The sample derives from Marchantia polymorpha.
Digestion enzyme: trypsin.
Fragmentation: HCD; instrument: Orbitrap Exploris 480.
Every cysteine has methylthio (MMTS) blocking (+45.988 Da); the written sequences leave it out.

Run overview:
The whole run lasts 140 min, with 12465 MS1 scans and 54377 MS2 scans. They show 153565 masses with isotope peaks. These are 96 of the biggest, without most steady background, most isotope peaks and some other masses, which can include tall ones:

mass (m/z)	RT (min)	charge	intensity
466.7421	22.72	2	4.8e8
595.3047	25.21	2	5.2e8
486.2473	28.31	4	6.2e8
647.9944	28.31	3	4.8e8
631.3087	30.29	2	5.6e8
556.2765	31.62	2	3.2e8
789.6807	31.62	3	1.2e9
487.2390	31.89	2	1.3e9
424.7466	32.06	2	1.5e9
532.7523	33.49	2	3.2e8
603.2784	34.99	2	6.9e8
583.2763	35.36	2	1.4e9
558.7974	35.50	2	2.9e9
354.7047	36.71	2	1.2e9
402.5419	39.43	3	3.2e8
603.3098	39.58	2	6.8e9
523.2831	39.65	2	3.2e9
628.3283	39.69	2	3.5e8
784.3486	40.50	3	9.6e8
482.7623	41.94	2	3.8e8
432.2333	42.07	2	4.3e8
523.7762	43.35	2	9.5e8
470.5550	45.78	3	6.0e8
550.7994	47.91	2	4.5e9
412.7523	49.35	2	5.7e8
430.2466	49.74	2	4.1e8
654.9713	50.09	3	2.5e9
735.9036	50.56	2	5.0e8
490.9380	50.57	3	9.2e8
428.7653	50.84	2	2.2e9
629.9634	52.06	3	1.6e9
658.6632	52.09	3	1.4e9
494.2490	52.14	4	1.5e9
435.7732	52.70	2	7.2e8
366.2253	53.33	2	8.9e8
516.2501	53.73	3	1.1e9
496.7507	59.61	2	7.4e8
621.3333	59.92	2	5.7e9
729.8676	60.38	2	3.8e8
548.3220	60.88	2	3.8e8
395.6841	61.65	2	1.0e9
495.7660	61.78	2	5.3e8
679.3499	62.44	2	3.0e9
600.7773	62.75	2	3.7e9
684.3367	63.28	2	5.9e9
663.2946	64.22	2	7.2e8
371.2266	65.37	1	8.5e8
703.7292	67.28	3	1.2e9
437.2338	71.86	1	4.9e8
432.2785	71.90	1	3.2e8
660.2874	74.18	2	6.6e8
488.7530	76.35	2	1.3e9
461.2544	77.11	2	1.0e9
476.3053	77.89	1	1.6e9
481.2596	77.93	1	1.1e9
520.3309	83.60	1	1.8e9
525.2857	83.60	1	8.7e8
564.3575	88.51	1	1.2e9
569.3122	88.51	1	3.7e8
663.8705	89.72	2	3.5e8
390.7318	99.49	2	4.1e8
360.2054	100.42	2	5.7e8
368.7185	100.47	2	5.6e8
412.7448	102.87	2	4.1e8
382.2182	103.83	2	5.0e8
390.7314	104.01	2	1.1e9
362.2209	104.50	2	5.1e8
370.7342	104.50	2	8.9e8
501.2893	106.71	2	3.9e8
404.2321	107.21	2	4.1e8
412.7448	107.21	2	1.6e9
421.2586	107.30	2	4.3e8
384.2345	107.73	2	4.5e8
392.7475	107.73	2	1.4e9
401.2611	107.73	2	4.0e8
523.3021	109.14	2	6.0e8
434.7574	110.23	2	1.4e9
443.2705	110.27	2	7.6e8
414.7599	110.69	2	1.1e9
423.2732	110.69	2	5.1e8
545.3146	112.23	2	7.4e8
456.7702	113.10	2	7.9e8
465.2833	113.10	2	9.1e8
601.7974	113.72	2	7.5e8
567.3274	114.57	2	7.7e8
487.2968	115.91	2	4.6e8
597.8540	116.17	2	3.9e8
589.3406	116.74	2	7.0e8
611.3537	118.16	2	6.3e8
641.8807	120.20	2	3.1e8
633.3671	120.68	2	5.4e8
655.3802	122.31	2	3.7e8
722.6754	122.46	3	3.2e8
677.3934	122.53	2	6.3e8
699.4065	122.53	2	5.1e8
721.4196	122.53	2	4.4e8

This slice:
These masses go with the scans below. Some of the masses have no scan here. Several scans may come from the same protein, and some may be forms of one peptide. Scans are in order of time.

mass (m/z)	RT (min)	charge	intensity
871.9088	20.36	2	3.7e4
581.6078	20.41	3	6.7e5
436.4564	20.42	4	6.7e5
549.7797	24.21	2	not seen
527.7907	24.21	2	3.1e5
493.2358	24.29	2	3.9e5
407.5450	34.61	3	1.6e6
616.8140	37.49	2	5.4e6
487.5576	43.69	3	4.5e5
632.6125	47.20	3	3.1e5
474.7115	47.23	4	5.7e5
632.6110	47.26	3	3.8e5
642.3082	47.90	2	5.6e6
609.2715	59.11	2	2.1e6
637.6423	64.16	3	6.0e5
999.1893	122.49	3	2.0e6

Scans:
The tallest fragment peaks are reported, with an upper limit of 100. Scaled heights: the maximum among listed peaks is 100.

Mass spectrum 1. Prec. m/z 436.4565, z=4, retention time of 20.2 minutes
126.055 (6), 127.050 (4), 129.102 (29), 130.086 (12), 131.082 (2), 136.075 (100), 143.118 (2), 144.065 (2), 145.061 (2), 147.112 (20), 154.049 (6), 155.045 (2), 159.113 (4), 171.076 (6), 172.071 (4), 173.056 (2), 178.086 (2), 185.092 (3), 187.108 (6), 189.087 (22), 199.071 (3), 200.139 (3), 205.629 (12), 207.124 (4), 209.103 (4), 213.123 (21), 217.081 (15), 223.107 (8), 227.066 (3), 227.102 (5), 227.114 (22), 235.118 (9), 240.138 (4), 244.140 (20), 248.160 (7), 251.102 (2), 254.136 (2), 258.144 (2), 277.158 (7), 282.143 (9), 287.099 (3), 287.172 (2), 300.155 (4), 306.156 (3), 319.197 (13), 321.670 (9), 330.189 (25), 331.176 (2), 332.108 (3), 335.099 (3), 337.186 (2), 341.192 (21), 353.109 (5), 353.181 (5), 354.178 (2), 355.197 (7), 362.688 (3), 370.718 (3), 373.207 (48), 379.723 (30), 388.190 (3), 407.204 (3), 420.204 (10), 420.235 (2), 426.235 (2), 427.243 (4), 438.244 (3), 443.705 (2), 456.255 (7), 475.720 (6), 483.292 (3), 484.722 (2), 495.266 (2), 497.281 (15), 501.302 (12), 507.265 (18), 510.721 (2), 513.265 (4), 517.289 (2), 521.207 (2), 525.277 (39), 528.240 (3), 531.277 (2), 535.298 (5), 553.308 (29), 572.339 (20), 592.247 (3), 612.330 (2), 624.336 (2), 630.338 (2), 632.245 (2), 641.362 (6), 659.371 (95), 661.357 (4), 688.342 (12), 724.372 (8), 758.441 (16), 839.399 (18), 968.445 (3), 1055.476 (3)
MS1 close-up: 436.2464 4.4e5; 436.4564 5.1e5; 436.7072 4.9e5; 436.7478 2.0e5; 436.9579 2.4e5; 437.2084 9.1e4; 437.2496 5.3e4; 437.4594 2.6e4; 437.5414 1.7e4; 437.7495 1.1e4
Fragment ions:
- 147.112: y1 +K
- 248.160: y2 +T
- 319.197: y3 +A
- 456.255: y4 +H
- 553.308: y5 +P
- 277.158: y5 2+
- 724.372: y7 +GN
- 362.688: y7 2+
- 839.399: y8 +D
- 420.204: y8 2+
- 968.445: y9 +E
- 484.722: y9 2+
- 1055.476: y10 +S
- 528.240: y10 2+
- 244.140: b2 +SR
- 341.192: b3 +P
- 438.244: b4 +P
- 525.277: b5 +S
- 688.342: b6 +Y
- 388.190: b7 2+ +S
- 129.102: y1-H2O
- 130.086: y1-NH3
- 535.298: y5-H2O
- 354.178: y7-NH3 2+
- 475.720: y9-H2O 2+
- 227.114: b2-NH3
- 420.235: b4-H2O
- 507.265: b5-H2O
- 254.136: b5-H2O 2+
- 443.705: b8-H2O 2+
- 497.281: a5
- 145.061: int DG-CO
- 172.071: int GN
- 173.056: int DG
- 185.092: int PS
- 189.087: int SE-CO
- 199.071: int SE-H2O
- 207.124: int PH-CO
- 209.103: int HA
- 217.081: int SE
- 223.107: int SY-CO
- 235.118: int PH
- 251.102: int SY
- 282.143: int PPS
- 287.099: int DGN
- 306.156: int PHA
- 332.108: int SED
- 407.204: int PHAT
- 136.075: immonium Y
Match: SRPPSYSEDGNPHATK, 0.99

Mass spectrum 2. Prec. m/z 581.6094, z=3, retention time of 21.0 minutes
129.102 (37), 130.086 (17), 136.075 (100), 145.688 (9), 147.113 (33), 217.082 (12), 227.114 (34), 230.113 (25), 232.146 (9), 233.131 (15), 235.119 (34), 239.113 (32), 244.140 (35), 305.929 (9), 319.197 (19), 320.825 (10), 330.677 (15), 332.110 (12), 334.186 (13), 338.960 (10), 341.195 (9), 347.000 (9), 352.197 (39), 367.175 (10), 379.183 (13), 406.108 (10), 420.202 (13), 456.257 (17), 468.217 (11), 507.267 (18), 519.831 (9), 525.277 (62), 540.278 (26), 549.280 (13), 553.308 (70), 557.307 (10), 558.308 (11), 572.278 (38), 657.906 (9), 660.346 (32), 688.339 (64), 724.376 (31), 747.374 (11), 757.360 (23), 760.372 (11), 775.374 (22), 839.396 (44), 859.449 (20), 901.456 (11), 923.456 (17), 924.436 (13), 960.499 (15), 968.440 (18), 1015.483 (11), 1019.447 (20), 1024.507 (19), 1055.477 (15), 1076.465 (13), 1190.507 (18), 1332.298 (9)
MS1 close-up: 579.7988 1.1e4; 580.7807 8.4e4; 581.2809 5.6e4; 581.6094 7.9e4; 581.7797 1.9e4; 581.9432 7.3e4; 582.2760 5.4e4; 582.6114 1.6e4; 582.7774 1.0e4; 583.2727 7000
Same neutral mass as scan 1, in a different charge state. Shared peaks include that scan's y3, y4, y5, y7, y8, y8 2+, y9 and y10.
Fragment ions:
- 147.113: y1 +K
- 319.197: y3 +AT
- 456.257: y4 +H
- 553.308: y5 +P
- 334.186: y6 2+ +N
- 724.376: y7 +G
- 839.396: y8 +D
- 420.202: y8 2+
- 968.440: y9 +E
- 1055.477: y10 +S
- 244.140: b2 +SR
- 341.195: b3 +P
- 525.277: b5 +PS
- 688.339: b6 +Y
- 775.374: b7 +S
- 1019.447: b9 +ED
- 1076.465: b10 +G
- 1190.507: b11 +N
- 129.102: y1-H2O
- 130.086: y1-NH3
- 227.114: b2-NH3
- 507.267: b5-H2O
- 757.360: b7-H2O
- 379.183: b7-H2O 2+
- 660.346: a6
- 747.374: a7
- 217.082: int SE
- 235.119: int PH
- 332.110: int SED
- 136.075: immonium Y
Match: SRPPSYSEDGNPHATK, 0.99

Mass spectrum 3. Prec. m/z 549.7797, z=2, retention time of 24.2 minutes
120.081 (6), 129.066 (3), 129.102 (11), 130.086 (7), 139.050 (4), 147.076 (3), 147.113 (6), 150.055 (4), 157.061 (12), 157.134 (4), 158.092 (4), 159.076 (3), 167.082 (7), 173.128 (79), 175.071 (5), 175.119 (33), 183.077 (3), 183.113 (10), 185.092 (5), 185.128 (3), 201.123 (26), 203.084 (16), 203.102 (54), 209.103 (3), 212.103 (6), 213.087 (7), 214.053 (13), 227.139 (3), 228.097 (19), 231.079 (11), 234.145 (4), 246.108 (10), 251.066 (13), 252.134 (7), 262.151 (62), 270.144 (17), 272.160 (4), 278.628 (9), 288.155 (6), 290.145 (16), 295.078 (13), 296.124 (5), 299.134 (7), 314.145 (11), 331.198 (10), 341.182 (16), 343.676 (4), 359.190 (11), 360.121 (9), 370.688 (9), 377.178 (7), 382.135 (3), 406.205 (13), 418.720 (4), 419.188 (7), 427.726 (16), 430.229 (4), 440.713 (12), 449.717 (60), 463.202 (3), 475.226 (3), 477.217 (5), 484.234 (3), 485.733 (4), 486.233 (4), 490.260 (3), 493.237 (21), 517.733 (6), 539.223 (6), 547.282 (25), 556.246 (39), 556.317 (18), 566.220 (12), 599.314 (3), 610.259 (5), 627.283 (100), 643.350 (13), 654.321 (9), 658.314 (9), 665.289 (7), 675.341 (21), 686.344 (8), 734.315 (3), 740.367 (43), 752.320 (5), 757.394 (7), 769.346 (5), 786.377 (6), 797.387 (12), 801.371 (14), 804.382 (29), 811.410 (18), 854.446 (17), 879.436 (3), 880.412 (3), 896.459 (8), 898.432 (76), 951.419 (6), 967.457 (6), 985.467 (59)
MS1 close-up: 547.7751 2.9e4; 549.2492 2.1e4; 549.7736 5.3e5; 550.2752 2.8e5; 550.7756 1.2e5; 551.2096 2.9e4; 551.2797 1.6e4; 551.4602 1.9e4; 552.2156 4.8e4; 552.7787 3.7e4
Fragment ions:
- 175.119: y1 +R
- 290.145: y2 +D
- 419.188: y3 +E
- 556.246: y4 +H
- 627.283: y5 +A
- 314.145: y5 2+
- 740.367: y6 +I
- 370.688: y6 2+
- 811.410: y7 +A
- 406.205: y7 2+
- 898.432: y8 +S
- 449.717: y8 2+
- 985.467: y9 +S
- 493.237: y9 2+
- 201.123: b2 +IS
- 288.155: b3 +S
- 359.190: b4 +A
- 158.092: y1-NH3
- 539.223: y4-NH3
- 610.259: y5-NH3
- 440.713: y8-H2O 2+
- 967.457: y9-H2O
- 484.234: y9-H2O 2+
- 183.113: b2-H2O
- 270.144: b3-H2O
- 341.182: b4-H2O
- 173.128: a2
- 331.198: a4
- 147.076: int SS-CO
- 157.061: int SS-H2O
- 157.134: int AI-CO
- 159.076: int SA
- 175.071: int SS
- 185.128: int AI
- 209.103: int AH
- 228.097: int SSA-H2O
- 246.108: int SSA
- 272.160: int SAI
- 382.135: int HED
Match: ISSAIAHEDR, 0.99

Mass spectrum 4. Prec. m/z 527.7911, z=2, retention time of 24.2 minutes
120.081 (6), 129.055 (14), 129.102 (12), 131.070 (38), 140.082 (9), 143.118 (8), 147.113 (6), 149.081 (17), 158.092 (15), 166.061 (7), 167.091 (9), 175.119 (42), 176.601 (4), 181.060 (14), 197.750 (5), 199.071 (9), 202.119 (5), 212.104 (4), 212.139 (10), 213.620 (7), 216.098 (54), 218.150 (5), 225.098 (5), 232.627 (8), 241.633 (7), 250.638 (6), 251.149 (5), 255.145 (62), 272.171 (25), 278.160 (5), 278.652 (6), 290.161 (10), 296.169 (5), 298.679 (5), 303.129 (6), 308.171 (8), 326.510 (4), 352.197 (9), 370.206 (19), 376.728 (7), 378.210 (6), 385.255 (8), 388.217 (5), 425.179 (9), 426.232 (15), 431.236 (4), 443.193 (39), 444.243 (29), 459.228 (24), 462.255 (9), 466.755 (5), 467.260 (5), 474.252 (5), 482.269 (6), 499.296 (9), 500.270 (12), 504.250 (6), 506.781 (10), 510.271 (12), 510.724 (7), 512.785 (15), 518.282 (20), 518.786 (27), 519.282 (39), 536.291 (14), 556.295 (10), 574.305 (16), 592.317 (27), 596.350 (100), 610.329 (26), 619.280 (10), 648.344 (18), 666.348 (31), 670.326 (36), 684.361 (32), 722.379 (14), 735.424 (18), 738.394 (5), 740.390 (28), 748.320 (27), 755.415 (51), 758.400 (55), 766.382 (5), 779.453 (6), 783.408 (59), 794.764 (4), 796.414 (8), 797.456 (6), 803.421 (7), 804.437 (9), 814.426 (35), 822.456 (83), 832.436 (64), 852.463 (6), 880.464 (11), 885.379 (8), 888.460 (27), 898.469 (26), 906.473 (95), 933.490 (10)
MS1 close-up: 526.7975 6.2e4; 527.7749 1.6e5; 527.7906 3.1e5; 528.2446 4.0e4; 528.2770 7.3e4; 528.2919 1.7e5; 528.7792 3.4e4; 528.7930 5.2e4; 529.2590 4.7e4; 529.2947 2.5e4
Fragment ions:
- 175.119: y1 +R
- 272.171: y2 +P
- 385.255: y3 +L
- 499.296: y4 +N
- 596.350: y5 +P
- 298.679: y5 2+
- 376.728: y6 2+ +R
- 216.098: b2 +SQ
- 303.129: b3 +S
- 459.228: b4 +R
- 670.326: b6 +PN
- 783.408: b7 +L
- 880.464: b8 +P
- 158.092: y1-NH3
- 255.145: y2-NH3
- 482.269: y4-NH3
- 735.424: y6-NH3
- 822.456: y7-NH3
- 199.071: b2-NH3
- 766.382: b7-NH3
- 431.236: a4
- 755.415: a7
- 852.463: a8
- 518.786: p-H2O 2+
- 519.282: p-NH3 2+
Match: SQSRPNLPR, 0.99

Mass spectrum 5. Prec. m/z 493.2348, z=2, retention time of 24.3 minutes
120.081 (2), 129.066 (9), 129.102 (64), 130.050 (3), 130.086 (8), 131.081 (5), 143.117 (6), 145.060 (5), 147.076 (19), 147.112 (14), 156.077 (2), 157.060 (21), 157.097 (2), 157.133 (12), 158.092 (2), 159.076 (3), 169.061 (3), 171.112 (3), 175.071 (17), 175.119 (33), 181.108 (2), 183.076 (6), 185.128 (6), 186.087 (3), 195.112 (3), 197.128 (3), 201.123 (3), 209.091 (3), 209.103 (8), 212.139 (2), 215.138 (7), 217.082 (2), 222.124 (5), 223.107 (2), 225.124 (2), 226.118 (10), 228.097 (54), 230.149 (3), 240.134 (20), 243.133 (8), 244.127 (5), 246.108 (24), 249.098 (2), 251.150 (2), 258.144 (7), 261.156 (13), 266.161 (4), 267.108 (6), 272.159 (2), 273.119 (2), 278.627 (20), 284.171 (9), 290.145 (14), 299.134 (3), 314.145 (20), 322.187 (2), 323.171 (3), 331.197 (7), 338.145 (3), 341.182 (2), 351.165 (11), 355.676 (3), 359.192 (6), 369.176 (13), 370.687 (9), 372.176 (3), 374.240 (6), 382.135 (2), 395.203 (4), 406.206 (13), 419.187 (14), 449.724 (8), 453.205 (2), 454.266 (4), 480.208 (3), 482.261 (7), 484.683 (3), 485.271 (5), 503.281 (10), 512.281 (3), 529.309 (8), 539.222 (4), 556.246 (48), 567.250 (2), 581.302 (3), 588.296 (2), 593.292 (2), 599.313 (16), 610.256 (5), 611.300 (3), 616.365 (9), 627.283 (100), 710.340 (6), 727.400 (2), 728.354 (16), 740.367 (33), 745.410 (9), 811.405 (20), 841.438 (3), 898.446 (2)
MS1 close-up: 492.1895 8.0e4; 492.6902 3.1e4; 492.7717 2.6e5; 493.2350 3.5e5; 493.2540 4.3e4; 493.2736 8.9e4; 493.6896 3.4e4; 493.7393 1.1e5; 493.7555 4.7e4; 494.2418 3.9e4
Relative to scan 3, the neutral mass is about 113.09 Da lighter. Recurring here: scan 3's y4, y5, y5 2+, y6, y6 2+, y7, y7 2+ and y8 2+. Moved by the same mass: scan 3's b3 to 175.071 (b2 here).
Fragment ions:
- 175.119: y1 +R
- 290.145: y2 +D
- 419.187: y3 +E
- 556.246: y4 +H
- 278.627: y4 2+
- 627.283: y5 +A
- 314.145: y5 2+
- 740.367: y6 +I
- 370.687: y6 2+
- 811.405: y7 +A
- 406.206: y7 2+
- 449.724: y8 2+ +S
- 175.071: b2 +SS
- 246.108: b3 +A
- 359.192: b4 +I
- 158.092: y1-NH3
- 273.119: y2-NH3
- 539.222: y4-NH3
- 610.256: y5-NH3
- 157.060: b2-H2O
- 228.097: b3-H2O
- 341.182: b4-H2O
- 147.076: a2
- 331.197: a4
- 131.081: int SA-CO
- 157.133: int AI-CO
- 159.076: int SA
- 181.108: int AH-CO
- 185.128: int AI
- 209.103: int AH
- 249.098: int HE-H2O
- 267.108: int HE
- 272.159: int SAI
- 322.187: int IAH
- 338.145: int AHE
- 382.135: int HED
Match: SSAIAHEDR, 0.90

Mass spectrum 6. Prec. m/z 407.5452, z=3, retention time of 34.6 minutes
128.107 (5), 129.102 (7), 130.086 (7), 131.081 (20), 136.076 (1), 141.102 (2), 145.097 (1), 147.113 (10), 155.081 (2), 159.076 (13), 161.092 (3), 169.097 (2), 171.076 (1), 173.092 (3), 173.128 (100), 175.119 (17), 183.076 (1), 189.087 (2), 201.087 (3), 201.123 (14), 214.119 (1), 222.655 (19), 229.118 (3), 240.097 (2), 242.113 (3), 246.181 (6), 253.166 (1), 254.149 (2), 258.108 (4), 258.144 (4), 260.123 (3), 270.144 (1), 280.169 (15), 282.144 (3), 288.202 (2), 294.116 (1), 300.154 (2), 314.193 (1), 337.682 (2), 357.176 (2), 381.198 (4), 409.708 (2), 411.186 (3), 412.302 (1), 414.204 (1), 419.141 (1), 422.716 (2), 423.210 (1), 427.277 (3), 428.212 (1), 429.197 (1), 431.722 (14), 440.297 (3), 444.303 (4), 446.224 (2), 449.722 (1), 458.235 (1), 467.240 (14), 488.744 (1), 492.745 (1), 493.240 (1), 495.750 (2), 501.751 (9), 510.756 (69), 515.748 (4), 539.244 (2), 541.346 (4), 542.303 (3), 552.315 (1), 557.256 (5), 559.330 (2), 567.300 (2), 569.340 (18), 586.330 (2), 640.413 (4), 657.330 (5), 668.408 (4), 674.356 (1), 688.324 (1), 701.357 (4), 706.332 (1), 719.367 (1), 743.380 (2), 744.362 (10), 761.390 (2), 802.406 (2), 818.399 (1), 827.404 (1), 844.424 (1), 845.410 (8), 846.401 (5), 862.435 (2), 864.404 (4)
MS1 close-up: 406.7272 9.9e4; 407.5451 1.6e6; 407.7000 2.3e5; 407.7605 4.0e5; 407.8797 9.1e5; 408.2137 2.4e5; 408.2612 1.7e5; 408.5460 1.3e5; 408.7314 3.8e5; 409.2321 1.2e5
Fragment ions:
- 175.119: y1 +R
- 444.303: y3 +LR
- 222.655: y3 2+
- 559.330: y4 +D
- 280.169: y4 2+
- 674.356: y5 +D
- 337.682: y5 2+
- 761.390: y6 +S
- 381.198: y6 2+
- 862.435: y7 +T
- 431.722: y7 2+
- 467.240: y8 2+ +A
- 510.756: y9 2+ +S
- 567.300: y10 2+ +L
- 201.123: b2 +SL
- 314.193: y2-NH3
- 427.277: y3-NH3
- 542.303: y4-NH3
- 657.330: y5-NH3
- 743.380: y6-H2O
- 744.362: y6-NH3
- 844.424: y7-H2O
- 845.410: y7-NH3
- 422.716: y7-H2O 2+
- 423.210: y7-NH3 2+
- 458.235: y8-H2O 2+
- 501.751: y9-H2O 2+
- 270.144: b3-H2O
- 173.128: a2
- 131.081: int SA-CO
- 145.097: int AT-CO
- 155.081: int AT-H2O
- 159.076: int SA
- 161.092: int TS-CO
- 171.076: int TS-H2O
- 173.092: int AT
- 189.087: int TS
- 229.118: int DL
- 242.113: int SAT-H2O
- 260.123: int SAT
- 419.141: int TSDD
Match: SLSATSDDLRR, 0.99

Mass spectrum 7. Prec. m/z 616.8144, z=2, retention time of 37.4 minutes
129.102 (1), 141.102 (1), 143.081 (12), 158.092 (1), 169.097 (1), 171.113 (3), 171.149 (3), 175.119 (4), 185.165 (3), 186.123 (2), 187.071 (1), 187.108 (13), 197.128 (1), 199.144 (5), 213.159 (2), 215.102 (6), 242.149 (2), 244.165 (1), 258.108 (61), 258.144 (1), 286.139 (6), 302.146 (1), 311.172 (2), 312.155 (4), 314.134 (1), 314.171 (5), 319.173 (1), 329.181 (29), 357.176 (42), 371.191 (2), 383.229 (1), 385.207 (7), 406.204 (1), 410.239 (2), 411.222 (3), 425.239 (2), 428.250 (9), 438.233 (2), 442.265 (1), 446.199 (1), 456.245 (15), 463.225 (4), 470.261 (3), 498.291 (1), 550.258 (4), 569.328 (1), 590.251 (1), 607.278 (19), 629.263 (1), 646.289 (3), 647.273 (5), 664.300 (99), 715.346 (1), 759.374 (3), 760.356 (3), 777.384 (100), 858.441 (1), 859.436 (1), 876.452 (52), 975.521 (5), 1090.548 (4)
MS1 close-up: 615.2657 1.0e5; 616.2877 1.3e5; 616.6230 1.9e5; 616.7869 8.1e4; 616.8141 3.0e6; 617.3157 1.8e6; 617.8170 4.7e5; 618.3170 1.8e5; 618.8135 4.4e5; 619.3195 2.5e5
Fragment ions:
- 175.119: y1 +R
- 319.173: y3 +GS
- 406.204: y4 +S
- 463.225: y5 +G
- 550.258: y6 +S
- 607.278: y7 +G
- 664.300: y8 +G
- 777.384: y9 +I
- 876.452: y10 +V
- 975.521: y11 +V
- 1090.548: y12 +D
- 143.081: b2 +AA
- 258.108: b3 +D
- 357.176: b4 +V
- 456.245: b5 +V
- 569.328: b6 +I
- 158.092: y1-NH3
- 302.146: y3-NH3
- 446.199: y5-NH3
- 590.251: y7-NH3
- 646.289: y8-H2O
- 647.273: y8-NH3
- 759.374: y9-H2O
- 760.356: y9-NH3
- 858.441: y10-H2O
- 438.233: b5-H2O
- 329.181: a4
- 428.250: a5
- 171.113: int IG
- 171.149: int VV-CO
- 185.165: int VI-CO
- 187.071: int AD
- 187.108: int DV-CO
- 199.144: int VV
- 213.159: int VI
- 215.102: int DV
- 286.139: int ADV
- 314.171: int DVV
- 385.207: int ADVV
Match: AADVVIGGSGSGSR, 0.99

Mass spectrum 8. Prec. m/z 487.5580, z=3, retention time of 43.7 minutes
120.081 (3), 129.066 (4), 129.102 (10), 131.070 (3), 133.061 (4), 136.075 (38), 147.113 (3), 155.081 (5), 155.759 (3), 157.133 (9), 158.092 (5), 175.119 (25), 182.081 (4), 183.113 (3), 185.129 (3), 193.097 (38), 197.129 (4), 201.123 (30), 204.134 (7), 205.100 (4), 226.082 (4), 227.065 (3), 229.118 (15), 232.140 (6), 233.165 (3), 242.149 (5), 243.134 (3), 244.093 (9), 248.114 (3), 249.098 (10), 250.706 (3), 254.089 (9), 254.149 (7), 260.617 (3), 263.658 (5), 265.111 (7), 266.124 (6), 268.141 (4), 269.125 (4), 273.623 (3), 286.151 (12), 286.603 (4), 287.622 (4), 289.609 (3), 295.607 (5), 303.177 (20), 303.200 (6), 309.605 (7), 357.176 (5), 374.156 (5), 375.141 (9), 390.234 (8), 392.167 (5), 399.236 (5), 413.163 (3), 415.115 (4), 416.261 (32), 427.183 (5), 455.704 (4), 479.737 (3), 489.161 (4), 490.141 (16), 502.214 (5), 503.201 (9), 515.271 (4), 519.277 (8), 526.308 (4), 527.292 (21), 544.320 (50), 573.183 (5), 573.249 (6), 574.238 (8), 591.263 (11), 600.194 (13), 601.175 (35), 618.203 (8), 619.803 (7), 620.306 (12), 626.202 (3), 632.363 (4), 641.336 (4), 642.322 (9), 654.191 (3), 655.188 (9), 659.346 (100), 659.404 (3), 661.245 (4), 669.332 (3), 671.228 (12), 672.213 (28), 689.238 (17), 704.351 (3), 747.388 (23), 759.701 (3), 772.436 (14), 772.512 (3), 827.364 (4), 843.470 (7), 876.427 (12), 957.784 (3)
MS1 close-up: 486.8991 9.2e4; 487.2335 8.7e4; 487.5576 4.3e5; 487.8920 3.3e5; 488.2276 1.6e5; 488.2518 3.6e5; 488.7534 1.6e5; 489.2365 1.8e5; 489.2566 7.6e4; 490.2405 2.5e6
Fragment ions:
- 175.119: y1 +R
- 303.177: y2 +Q
- 416.261: y3 +L
- 544.320: y4 +Q
- 659.346: y5 +D
- 772.436: y6 +L
- 843.470: y7 +A
- 266.124: b2 +QH
- 490.141: b4 +S[+79.9663]G
- 618.203: b5 +Q
- 309.605: b5 2+
- 689.238: b6 +A
- 158.092: y1-NH3
- 286.151: y2-NH3
- 399.236: y3-NH3
- 526.308: y4-H2O
- 527.292: y4-NH3
- 641.336: y5-H2O
- 642.322: y5-NH3
- 248.114: b2-H2O
- 249.098: b2-NH3
- 415.115: b3-H2O
- 392.167: b4-H3PO4
- 600.194: b5-H2O
- 601.175: b5-NH3
- 260.617: b5-H3PO4 2+
- 591.263: b6-H3PO4
- 671.228: b6-H2O
- 672.213: b6-NH3
- 704.351: b7-H3PO4
- 661.245: a6
- 157.133: int AL-CO
- 185.129: int AL
- 201.123: int LD-CO
- 229.118: int LD
- 242.149: int QL
- 244.093: int DQ
- 357.176: int LDQ
Match: QHS[+79.9663]GQALDQLQR, 0.99

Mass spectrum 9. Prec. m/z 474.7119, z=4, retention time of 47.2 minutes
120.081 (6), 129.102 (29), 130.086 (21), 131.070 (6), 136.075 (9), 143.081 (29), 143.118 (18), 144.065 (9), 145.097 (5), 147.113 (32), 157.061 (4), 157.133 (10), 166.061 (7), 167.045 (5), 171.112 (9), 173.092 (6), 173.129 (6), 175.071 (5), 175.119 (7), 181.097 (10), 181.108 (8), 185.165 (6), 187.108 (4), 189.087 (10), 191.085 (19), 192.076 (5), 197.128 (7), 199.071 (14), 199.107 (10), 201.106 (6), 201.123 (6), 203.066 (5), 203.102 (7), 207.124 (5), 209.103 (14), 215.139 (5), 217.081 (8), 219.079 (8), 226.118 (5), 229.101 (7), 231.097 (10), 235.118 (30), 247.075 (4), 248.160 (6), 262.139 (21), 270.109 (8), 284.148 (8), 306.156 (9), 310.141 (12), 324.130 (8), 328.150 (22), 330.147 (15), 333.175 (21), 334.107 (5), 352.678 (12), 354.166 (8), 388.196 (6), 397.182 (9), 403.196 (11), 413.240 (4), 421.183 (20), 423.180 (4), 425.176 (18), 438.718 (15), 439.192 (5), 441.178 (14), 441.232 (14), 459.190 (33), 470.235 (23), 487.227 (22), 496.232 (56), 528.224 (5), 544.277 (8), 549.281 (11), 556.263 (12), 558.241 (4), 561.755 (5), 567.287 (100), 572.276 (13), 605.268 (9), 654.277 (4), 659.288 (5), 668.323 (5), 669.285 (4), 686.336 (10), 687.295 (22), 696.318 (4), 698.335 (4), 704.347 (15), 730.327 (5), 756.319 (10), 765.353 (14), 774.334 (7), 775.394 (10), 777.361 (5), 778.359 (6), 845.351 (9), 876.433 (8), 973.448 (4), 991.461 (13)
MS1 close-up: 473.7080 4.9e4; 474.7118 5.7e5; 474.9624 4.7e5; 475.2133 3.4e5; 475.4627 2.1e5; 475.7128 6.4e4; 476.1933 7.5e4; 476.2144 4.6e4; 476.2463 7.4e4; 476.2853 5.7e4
Fragment ions:
- 147.113: y1 +K
- 262.139: y2 +D
- 333.175: y3 +A
- 470.235: y4 +H
- 567.287: y5 +P
- 284.148: y5 2+
- 704.347: y6 +H
- 352.678: y6 2+
- 388.196: y7 2+ +A
- 876.433: y8 +T
- 438.718: y8 2+
- 991.461: y9 +D
- 496.232: y9 2+
- 561.755: y10 2+ +M
- 605.268: y11 2+ +S
- 229.101: b2 +MP
- 330.147: b3 +T
- 459.190: b4 +E
- 572.276: b5 +L
- 687.295: b6 +D
- 774.334: b7 +S
- 129.102: y1-H2O
- 130.086: y1-NH3
- 549.281: y5-H2O
- 686.336: y6-H2O
- 973.448: y9-H2O
- 487.227: y9-H2O 2+
- 441.178: b4-H2O
- 669.285: b6-H2O
- 756.319: b7-H2O
- 201.106: a2
- 544.277: a5
- 145.097: int TA-CO
- 171.112: int PT-CO
- 173.092: int TA
- 175.071: int DS-CO
- 181.097: int PT-H2O
- 181.108: int AH-CO
- 189.087: int DT-CO
- 191.085: int SM-CO
- 199.071: int DT-H2O
- 199.107: int PT
- 203.066: int DS
- 203.102: int TE-CO
- 207.124: int HP-CO
- 209.103: int AH
- 217.081: int DT
- 219.079: int SM
- 231.097: int TE
- 235.118: int HP
- 247.075: int MD
- 306.156: int AHP
- 310.141: int PTE-H2O
- 324.130: int HAD
- 328.150: int PTE
- 334.107: int DSM
- 421.183: int PHAD
- 425.176: int DTAH
- 441.232: int PTEL
- 556.263: int PTELD
Match: MPTELDSMDTAHPHADK, 0.98

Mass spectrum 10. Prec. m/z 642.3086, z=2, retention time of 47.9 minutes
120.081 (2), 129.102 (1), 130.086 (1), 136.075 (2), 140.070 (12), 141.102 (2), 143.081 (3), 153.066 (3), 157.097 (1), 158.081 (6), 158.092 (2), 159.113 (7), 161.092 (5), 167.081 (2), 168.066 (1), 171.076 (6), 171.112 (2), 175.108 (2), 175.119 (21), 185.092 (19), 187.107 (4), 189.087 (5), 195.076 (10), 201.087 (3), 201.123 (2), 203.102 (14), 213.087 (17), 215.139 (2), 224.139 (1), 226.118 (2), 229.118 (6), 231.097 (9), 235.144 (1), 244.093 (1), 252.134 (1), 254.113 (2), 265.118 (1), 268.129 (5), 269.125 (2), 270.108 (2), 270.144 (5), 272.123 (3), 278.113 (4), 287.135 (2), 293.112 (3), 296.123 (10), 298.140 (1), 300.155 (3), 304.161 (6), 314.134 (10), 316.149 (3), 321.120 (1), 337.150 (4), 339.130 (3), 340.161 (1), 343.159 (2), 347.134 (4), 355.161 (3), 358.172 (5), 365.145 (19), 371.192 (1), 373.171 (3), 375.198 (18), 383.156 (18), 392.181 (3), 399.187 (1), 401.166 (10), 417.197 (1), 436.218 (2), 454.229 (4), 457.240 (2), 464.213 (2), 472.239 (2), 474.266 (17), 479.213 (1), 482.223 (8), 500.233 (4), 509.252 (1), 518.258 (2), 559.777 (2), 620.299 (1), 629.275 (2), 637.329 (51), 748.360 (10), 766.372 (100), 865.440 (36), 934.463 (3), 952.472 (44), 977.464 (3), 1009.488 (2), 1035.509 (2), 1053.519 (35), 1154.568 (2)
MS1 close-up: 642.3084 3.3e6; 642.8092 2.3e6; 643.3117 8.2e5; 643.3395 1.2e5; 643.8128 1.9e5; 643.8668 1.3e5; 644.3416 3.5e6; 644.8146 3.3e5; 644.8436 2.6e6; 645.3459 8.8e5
Fragment ions:
- 175.119: y1 +R
- 304.161: y2 +E
- 375.198: y3 +A
- 474.266: y4 +V
- 637.329: y5 +Y
- 766.372: y6 +E
- 865.440: y7 +V
- 952.472: y8 +S
- 1053.519: y9 +T
- 1154.568: y10 +T
- 231.097: b2 +ET
- 158.092: y1-NH3
- 287.135: y2-NH3
- 358.172: y3-NH3
- 457.240: y4-NH3
- 620.299: y5-NH3
- 748.360: y6-H2O
- 934.463: y8-H2O
- 1035.509: y9-H2O
- 518.258: y9-H2O 2+
- 213.087: b2-H2O
- 314.134: b3-H2O
- 401.166: b4-H2O
- 500.233: b5-H2O
- 629.275: b6-H2O
- 203.102: a2
- 159.113: int SV-CO
- 161.092: int TS-CO
- 171.076: int TS-H2O
- 171.112: int VA
- 187.107: int SV
- 189.087: int TS
- 201.087: int AE
- 201.123: int VE-CO
- 229.118: int VE
- 265.118: int EY-CO
- 293.112: int EY
- 298.140: int SVE-H2O
- 300.155: int VAE
- 316.149: int SVE
- 392.181: int VEY
- 417.197: int TSVE
- 479.213: int SVEY
- 136.075: immonium Y
Match: ETTSVEYVAER, 0.99

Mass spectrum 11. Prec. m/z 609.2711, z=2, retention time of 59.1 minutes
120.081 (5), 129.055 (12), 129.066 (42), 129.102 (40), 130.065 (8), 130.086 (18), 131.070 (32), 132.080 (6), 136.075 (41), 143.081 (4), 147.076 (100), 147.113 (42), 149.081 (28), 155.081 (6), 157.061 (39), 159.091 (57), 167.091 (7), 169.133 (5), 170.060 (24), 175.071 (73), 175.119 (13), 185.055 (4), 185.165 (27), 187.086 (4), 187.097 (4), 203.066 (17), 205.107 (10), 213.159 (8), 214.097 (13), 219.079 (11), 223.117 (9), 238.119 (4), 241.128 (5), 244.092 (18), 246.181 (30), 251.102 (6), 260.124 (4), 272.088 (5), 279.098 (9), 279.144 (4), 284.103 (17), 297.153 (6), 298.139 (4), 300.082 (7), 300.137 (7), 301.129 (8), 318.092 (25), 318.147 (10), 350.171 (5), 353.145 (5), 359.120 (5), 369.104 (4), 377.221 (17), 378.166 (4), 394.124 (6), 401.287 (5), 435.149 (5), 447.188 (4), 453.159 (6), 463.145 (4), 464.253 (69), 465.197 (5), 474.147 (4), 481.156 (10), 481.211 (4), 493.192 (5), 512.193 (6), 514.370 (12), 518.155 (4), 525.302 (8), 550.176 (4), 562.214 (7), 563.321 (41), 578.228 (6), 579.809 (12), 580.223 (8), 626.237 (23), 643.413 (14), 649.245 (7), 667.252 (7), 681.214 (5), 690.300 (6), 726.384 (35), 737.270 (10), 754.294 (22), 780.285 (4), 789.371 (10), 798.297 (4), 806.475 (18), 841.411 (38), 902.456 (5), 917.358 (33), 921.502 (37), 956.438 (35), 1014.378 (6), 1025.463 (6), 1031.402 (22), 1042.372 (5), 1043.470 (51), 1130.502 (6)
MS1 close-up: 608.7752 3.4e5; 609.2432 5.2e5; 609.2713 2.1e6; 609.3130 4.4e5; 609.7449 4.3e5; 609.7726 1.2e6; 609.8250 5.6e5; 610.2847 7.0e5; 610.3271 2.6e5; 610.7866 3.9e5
Fragment ions:
- 147.113: y1 +K
- 246.181: y2 +V
- 377.221: y3 +M
- 464.253: y4 +S
- 563.321: y5 +V
- 726.384: y6 +Y
- 841.411: y7 +D
- 956.438: y8 +D
- 1043.470: y9 +S
- 1130.502: y10 +S
- 175.071: b2 +SS
- 754.294: b7
- 129.102: y1-H2O
- 130.086: y1-NH3
- 1025.463: y9-H2O
- 157.061: b2-H2O
- 244.092: b3-H2O
- 359.120: b4-H2O
- 474.147: b5-H2O
- 147.076: a2
- 185.055: int SD-H2O
- 203.066: int SD
- 219.079: int SM
- 251.102: int DY-CO
- 279.098: int DY
- 300.082: int SDD-H2O
- 300.137: int VSM-H2O
- 318.092: int SDD
- 318.147: int VSM
- 350.171: int YVS
- 378.166: int DYV
- 394.124: int DDY
- 465.197: int DYVS
- 481.156: int SDDY
- 481.211: int YVSM
- 493.192: int DDYV
- 136.075: immonium Y
Match: SSSDDYVSMVK, 0.99

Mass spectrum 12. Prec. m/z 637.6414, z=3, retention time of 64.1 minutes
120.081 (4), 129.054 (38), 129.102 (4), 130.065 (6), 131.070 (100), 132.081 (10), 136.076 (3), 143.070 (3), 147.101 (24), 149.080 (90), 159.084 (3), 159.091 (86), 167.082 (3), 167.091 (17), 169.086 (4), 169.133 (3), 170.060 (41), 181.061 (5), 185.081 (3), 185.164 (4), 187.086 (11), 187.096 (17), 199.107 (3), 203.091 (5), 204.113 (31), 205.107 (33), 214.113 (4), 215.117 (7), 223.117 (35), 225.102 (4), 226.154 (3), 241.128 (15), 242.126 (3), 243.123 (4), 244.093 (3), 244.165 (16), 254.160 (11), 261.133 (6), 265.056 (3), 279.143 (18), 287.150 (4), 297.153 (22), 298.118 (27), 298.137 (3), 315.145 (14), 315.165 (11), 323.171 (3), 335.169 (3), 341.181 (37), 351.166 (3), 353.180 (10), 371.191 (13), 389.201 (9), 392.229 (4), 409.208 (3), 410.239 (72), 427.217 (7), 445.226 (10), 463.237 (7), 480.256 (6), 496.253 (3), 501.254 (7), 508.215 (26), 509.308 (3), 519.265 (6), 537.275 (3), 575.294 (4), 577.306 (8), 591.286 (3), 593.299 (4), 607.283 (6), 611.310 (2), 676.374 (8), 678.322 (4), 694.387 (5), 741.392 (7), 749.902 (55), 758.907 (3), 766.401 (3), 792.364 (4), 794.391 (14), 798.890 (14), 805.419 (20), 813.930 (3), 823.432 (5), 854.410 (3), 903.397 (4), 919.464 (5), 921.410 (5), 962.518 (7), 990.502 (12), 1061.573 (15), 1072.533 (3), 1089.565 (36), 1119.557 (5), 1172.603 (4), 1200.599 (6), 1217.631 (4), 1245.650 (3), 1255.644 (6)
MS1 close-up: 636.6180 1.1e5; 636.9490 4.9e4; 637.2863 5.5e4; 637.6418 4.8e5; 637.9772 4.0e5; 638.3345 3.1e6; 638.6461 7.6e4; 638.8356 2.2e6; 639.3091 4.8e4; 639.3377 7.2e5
Fragment ions:
- 244.165: y2 +PK
- 508.215: y4 +PS[+79.9663]
- 607.283: y5 +V
- 678.322: y6 +A
- 792.364: y7 +N
- 921.410: y8 +E
- 798.890: y14 2+
- 315.145: b2 +WQ
- 794.391: b6
- 990.502: b8 +PV
- 1119.557: b9 +E
- 129.102: y1-H2O
- 226.154: y2-H2O
- 410.239: y4-H3PO4
- 509.308: y5-H3PO4
- 694.387: y7-H3PO4
- 823.432: y8-H3PO4
- 903.397: y8-H2O
- 1245.650: y12-H3PO4
- 749.902: y14-H3PO4 2+
- 813.930: y15-H3PO4 2+
- 854.410: y15-NH3 2+
- 298.118: b2-NH3
- 287.150: a2
- 766.401: a6
- 962.518: a8
- 480.256: int PRPE
- 577.306: int PRPEP
- 676.374: int PRPEPV
- 159.091: immonium W
Match: WQPRPEPVENAVPS[+79.9663]PK, 0.98

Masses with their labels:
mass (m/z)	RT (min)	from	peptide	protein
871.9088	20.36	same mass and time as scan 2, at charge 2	SRPPSYSEDGNPHATK	Zinc-ribbon domain-containing protein (A0AAF6AS88)
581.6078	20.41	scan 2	SRPPSYSEDGNPHATK	Zinc-ribbon domain-containing protein (A0AAF6AS88)
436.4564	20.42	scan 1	SRPPSYSEDGNPHATK	Zinc-ribbon domain-containing protein (A0AAF6AS88)
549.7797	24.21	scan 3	ISSAIAHEDR	Zinc-ribbon domain-containing protein (A0AAF6AS88)
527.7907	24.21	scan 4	SQSRPNLPR	Zinc-ribbon domain-containing protein (A0AAF6AS88)
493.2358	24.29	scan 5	SSAIAHEDR	Zinc-ribbon domain-containing protein (A0AAF6AS88)
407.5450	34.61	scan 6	SLSATSDDLRR	Zinc-ribbon domain-containing protein (A0AAF6AS88)
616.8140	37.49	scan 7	AADVVIGGSGSGSR	Zinc-ribbon domain-containing protein (A0AAF6AS88)
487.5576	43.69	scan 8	QHS[+79.9663]GQALDQLQR	Zinc-ribbon domain-containing protein (A0AAF6AS88)
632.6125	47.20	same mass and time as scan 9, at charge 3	MPTELDSMDTAHPHADK	Zinc-ribbon domain-containing protein (A0AAF6AS88)
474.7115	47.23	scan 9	MPTELDSMDTAHPHADK	Zinc-ribbon domain-containing protein (A0AAF6AS88)
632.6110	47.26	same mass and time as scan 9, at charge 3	MPTELDSMDTAHPHADK	Zinc-ribbon domain-containing protein (A0AAF6AS88)
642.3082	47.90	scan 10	ETTSVEYVAER	Zinc-ribbon domain-containing protein (A0AAF6AS88)
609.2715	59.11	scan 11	SSSDDYVSMVK	Zinc-ribbon domain-containing protein (A0AAF6AS88)
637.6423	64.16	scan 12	WQPRPEPVENAVPS[+79.9663]PK	Zinc-ribbon domain-containing protein (A0AAF6AS88)
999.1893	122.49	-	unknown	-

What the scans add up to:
- Scans 1, 2, 3, 4, 5, 6, 7, 8, 9, 10, 11 and 12: 11 peptides of Zinc-ribbon domain-containing protein (Mp_1g20340, A0AAF6AS88). These scans cover residues 319-330, 370-399, 407-416, 419-429, 509-550, 591-601 and 822-832 of its 1201 residues.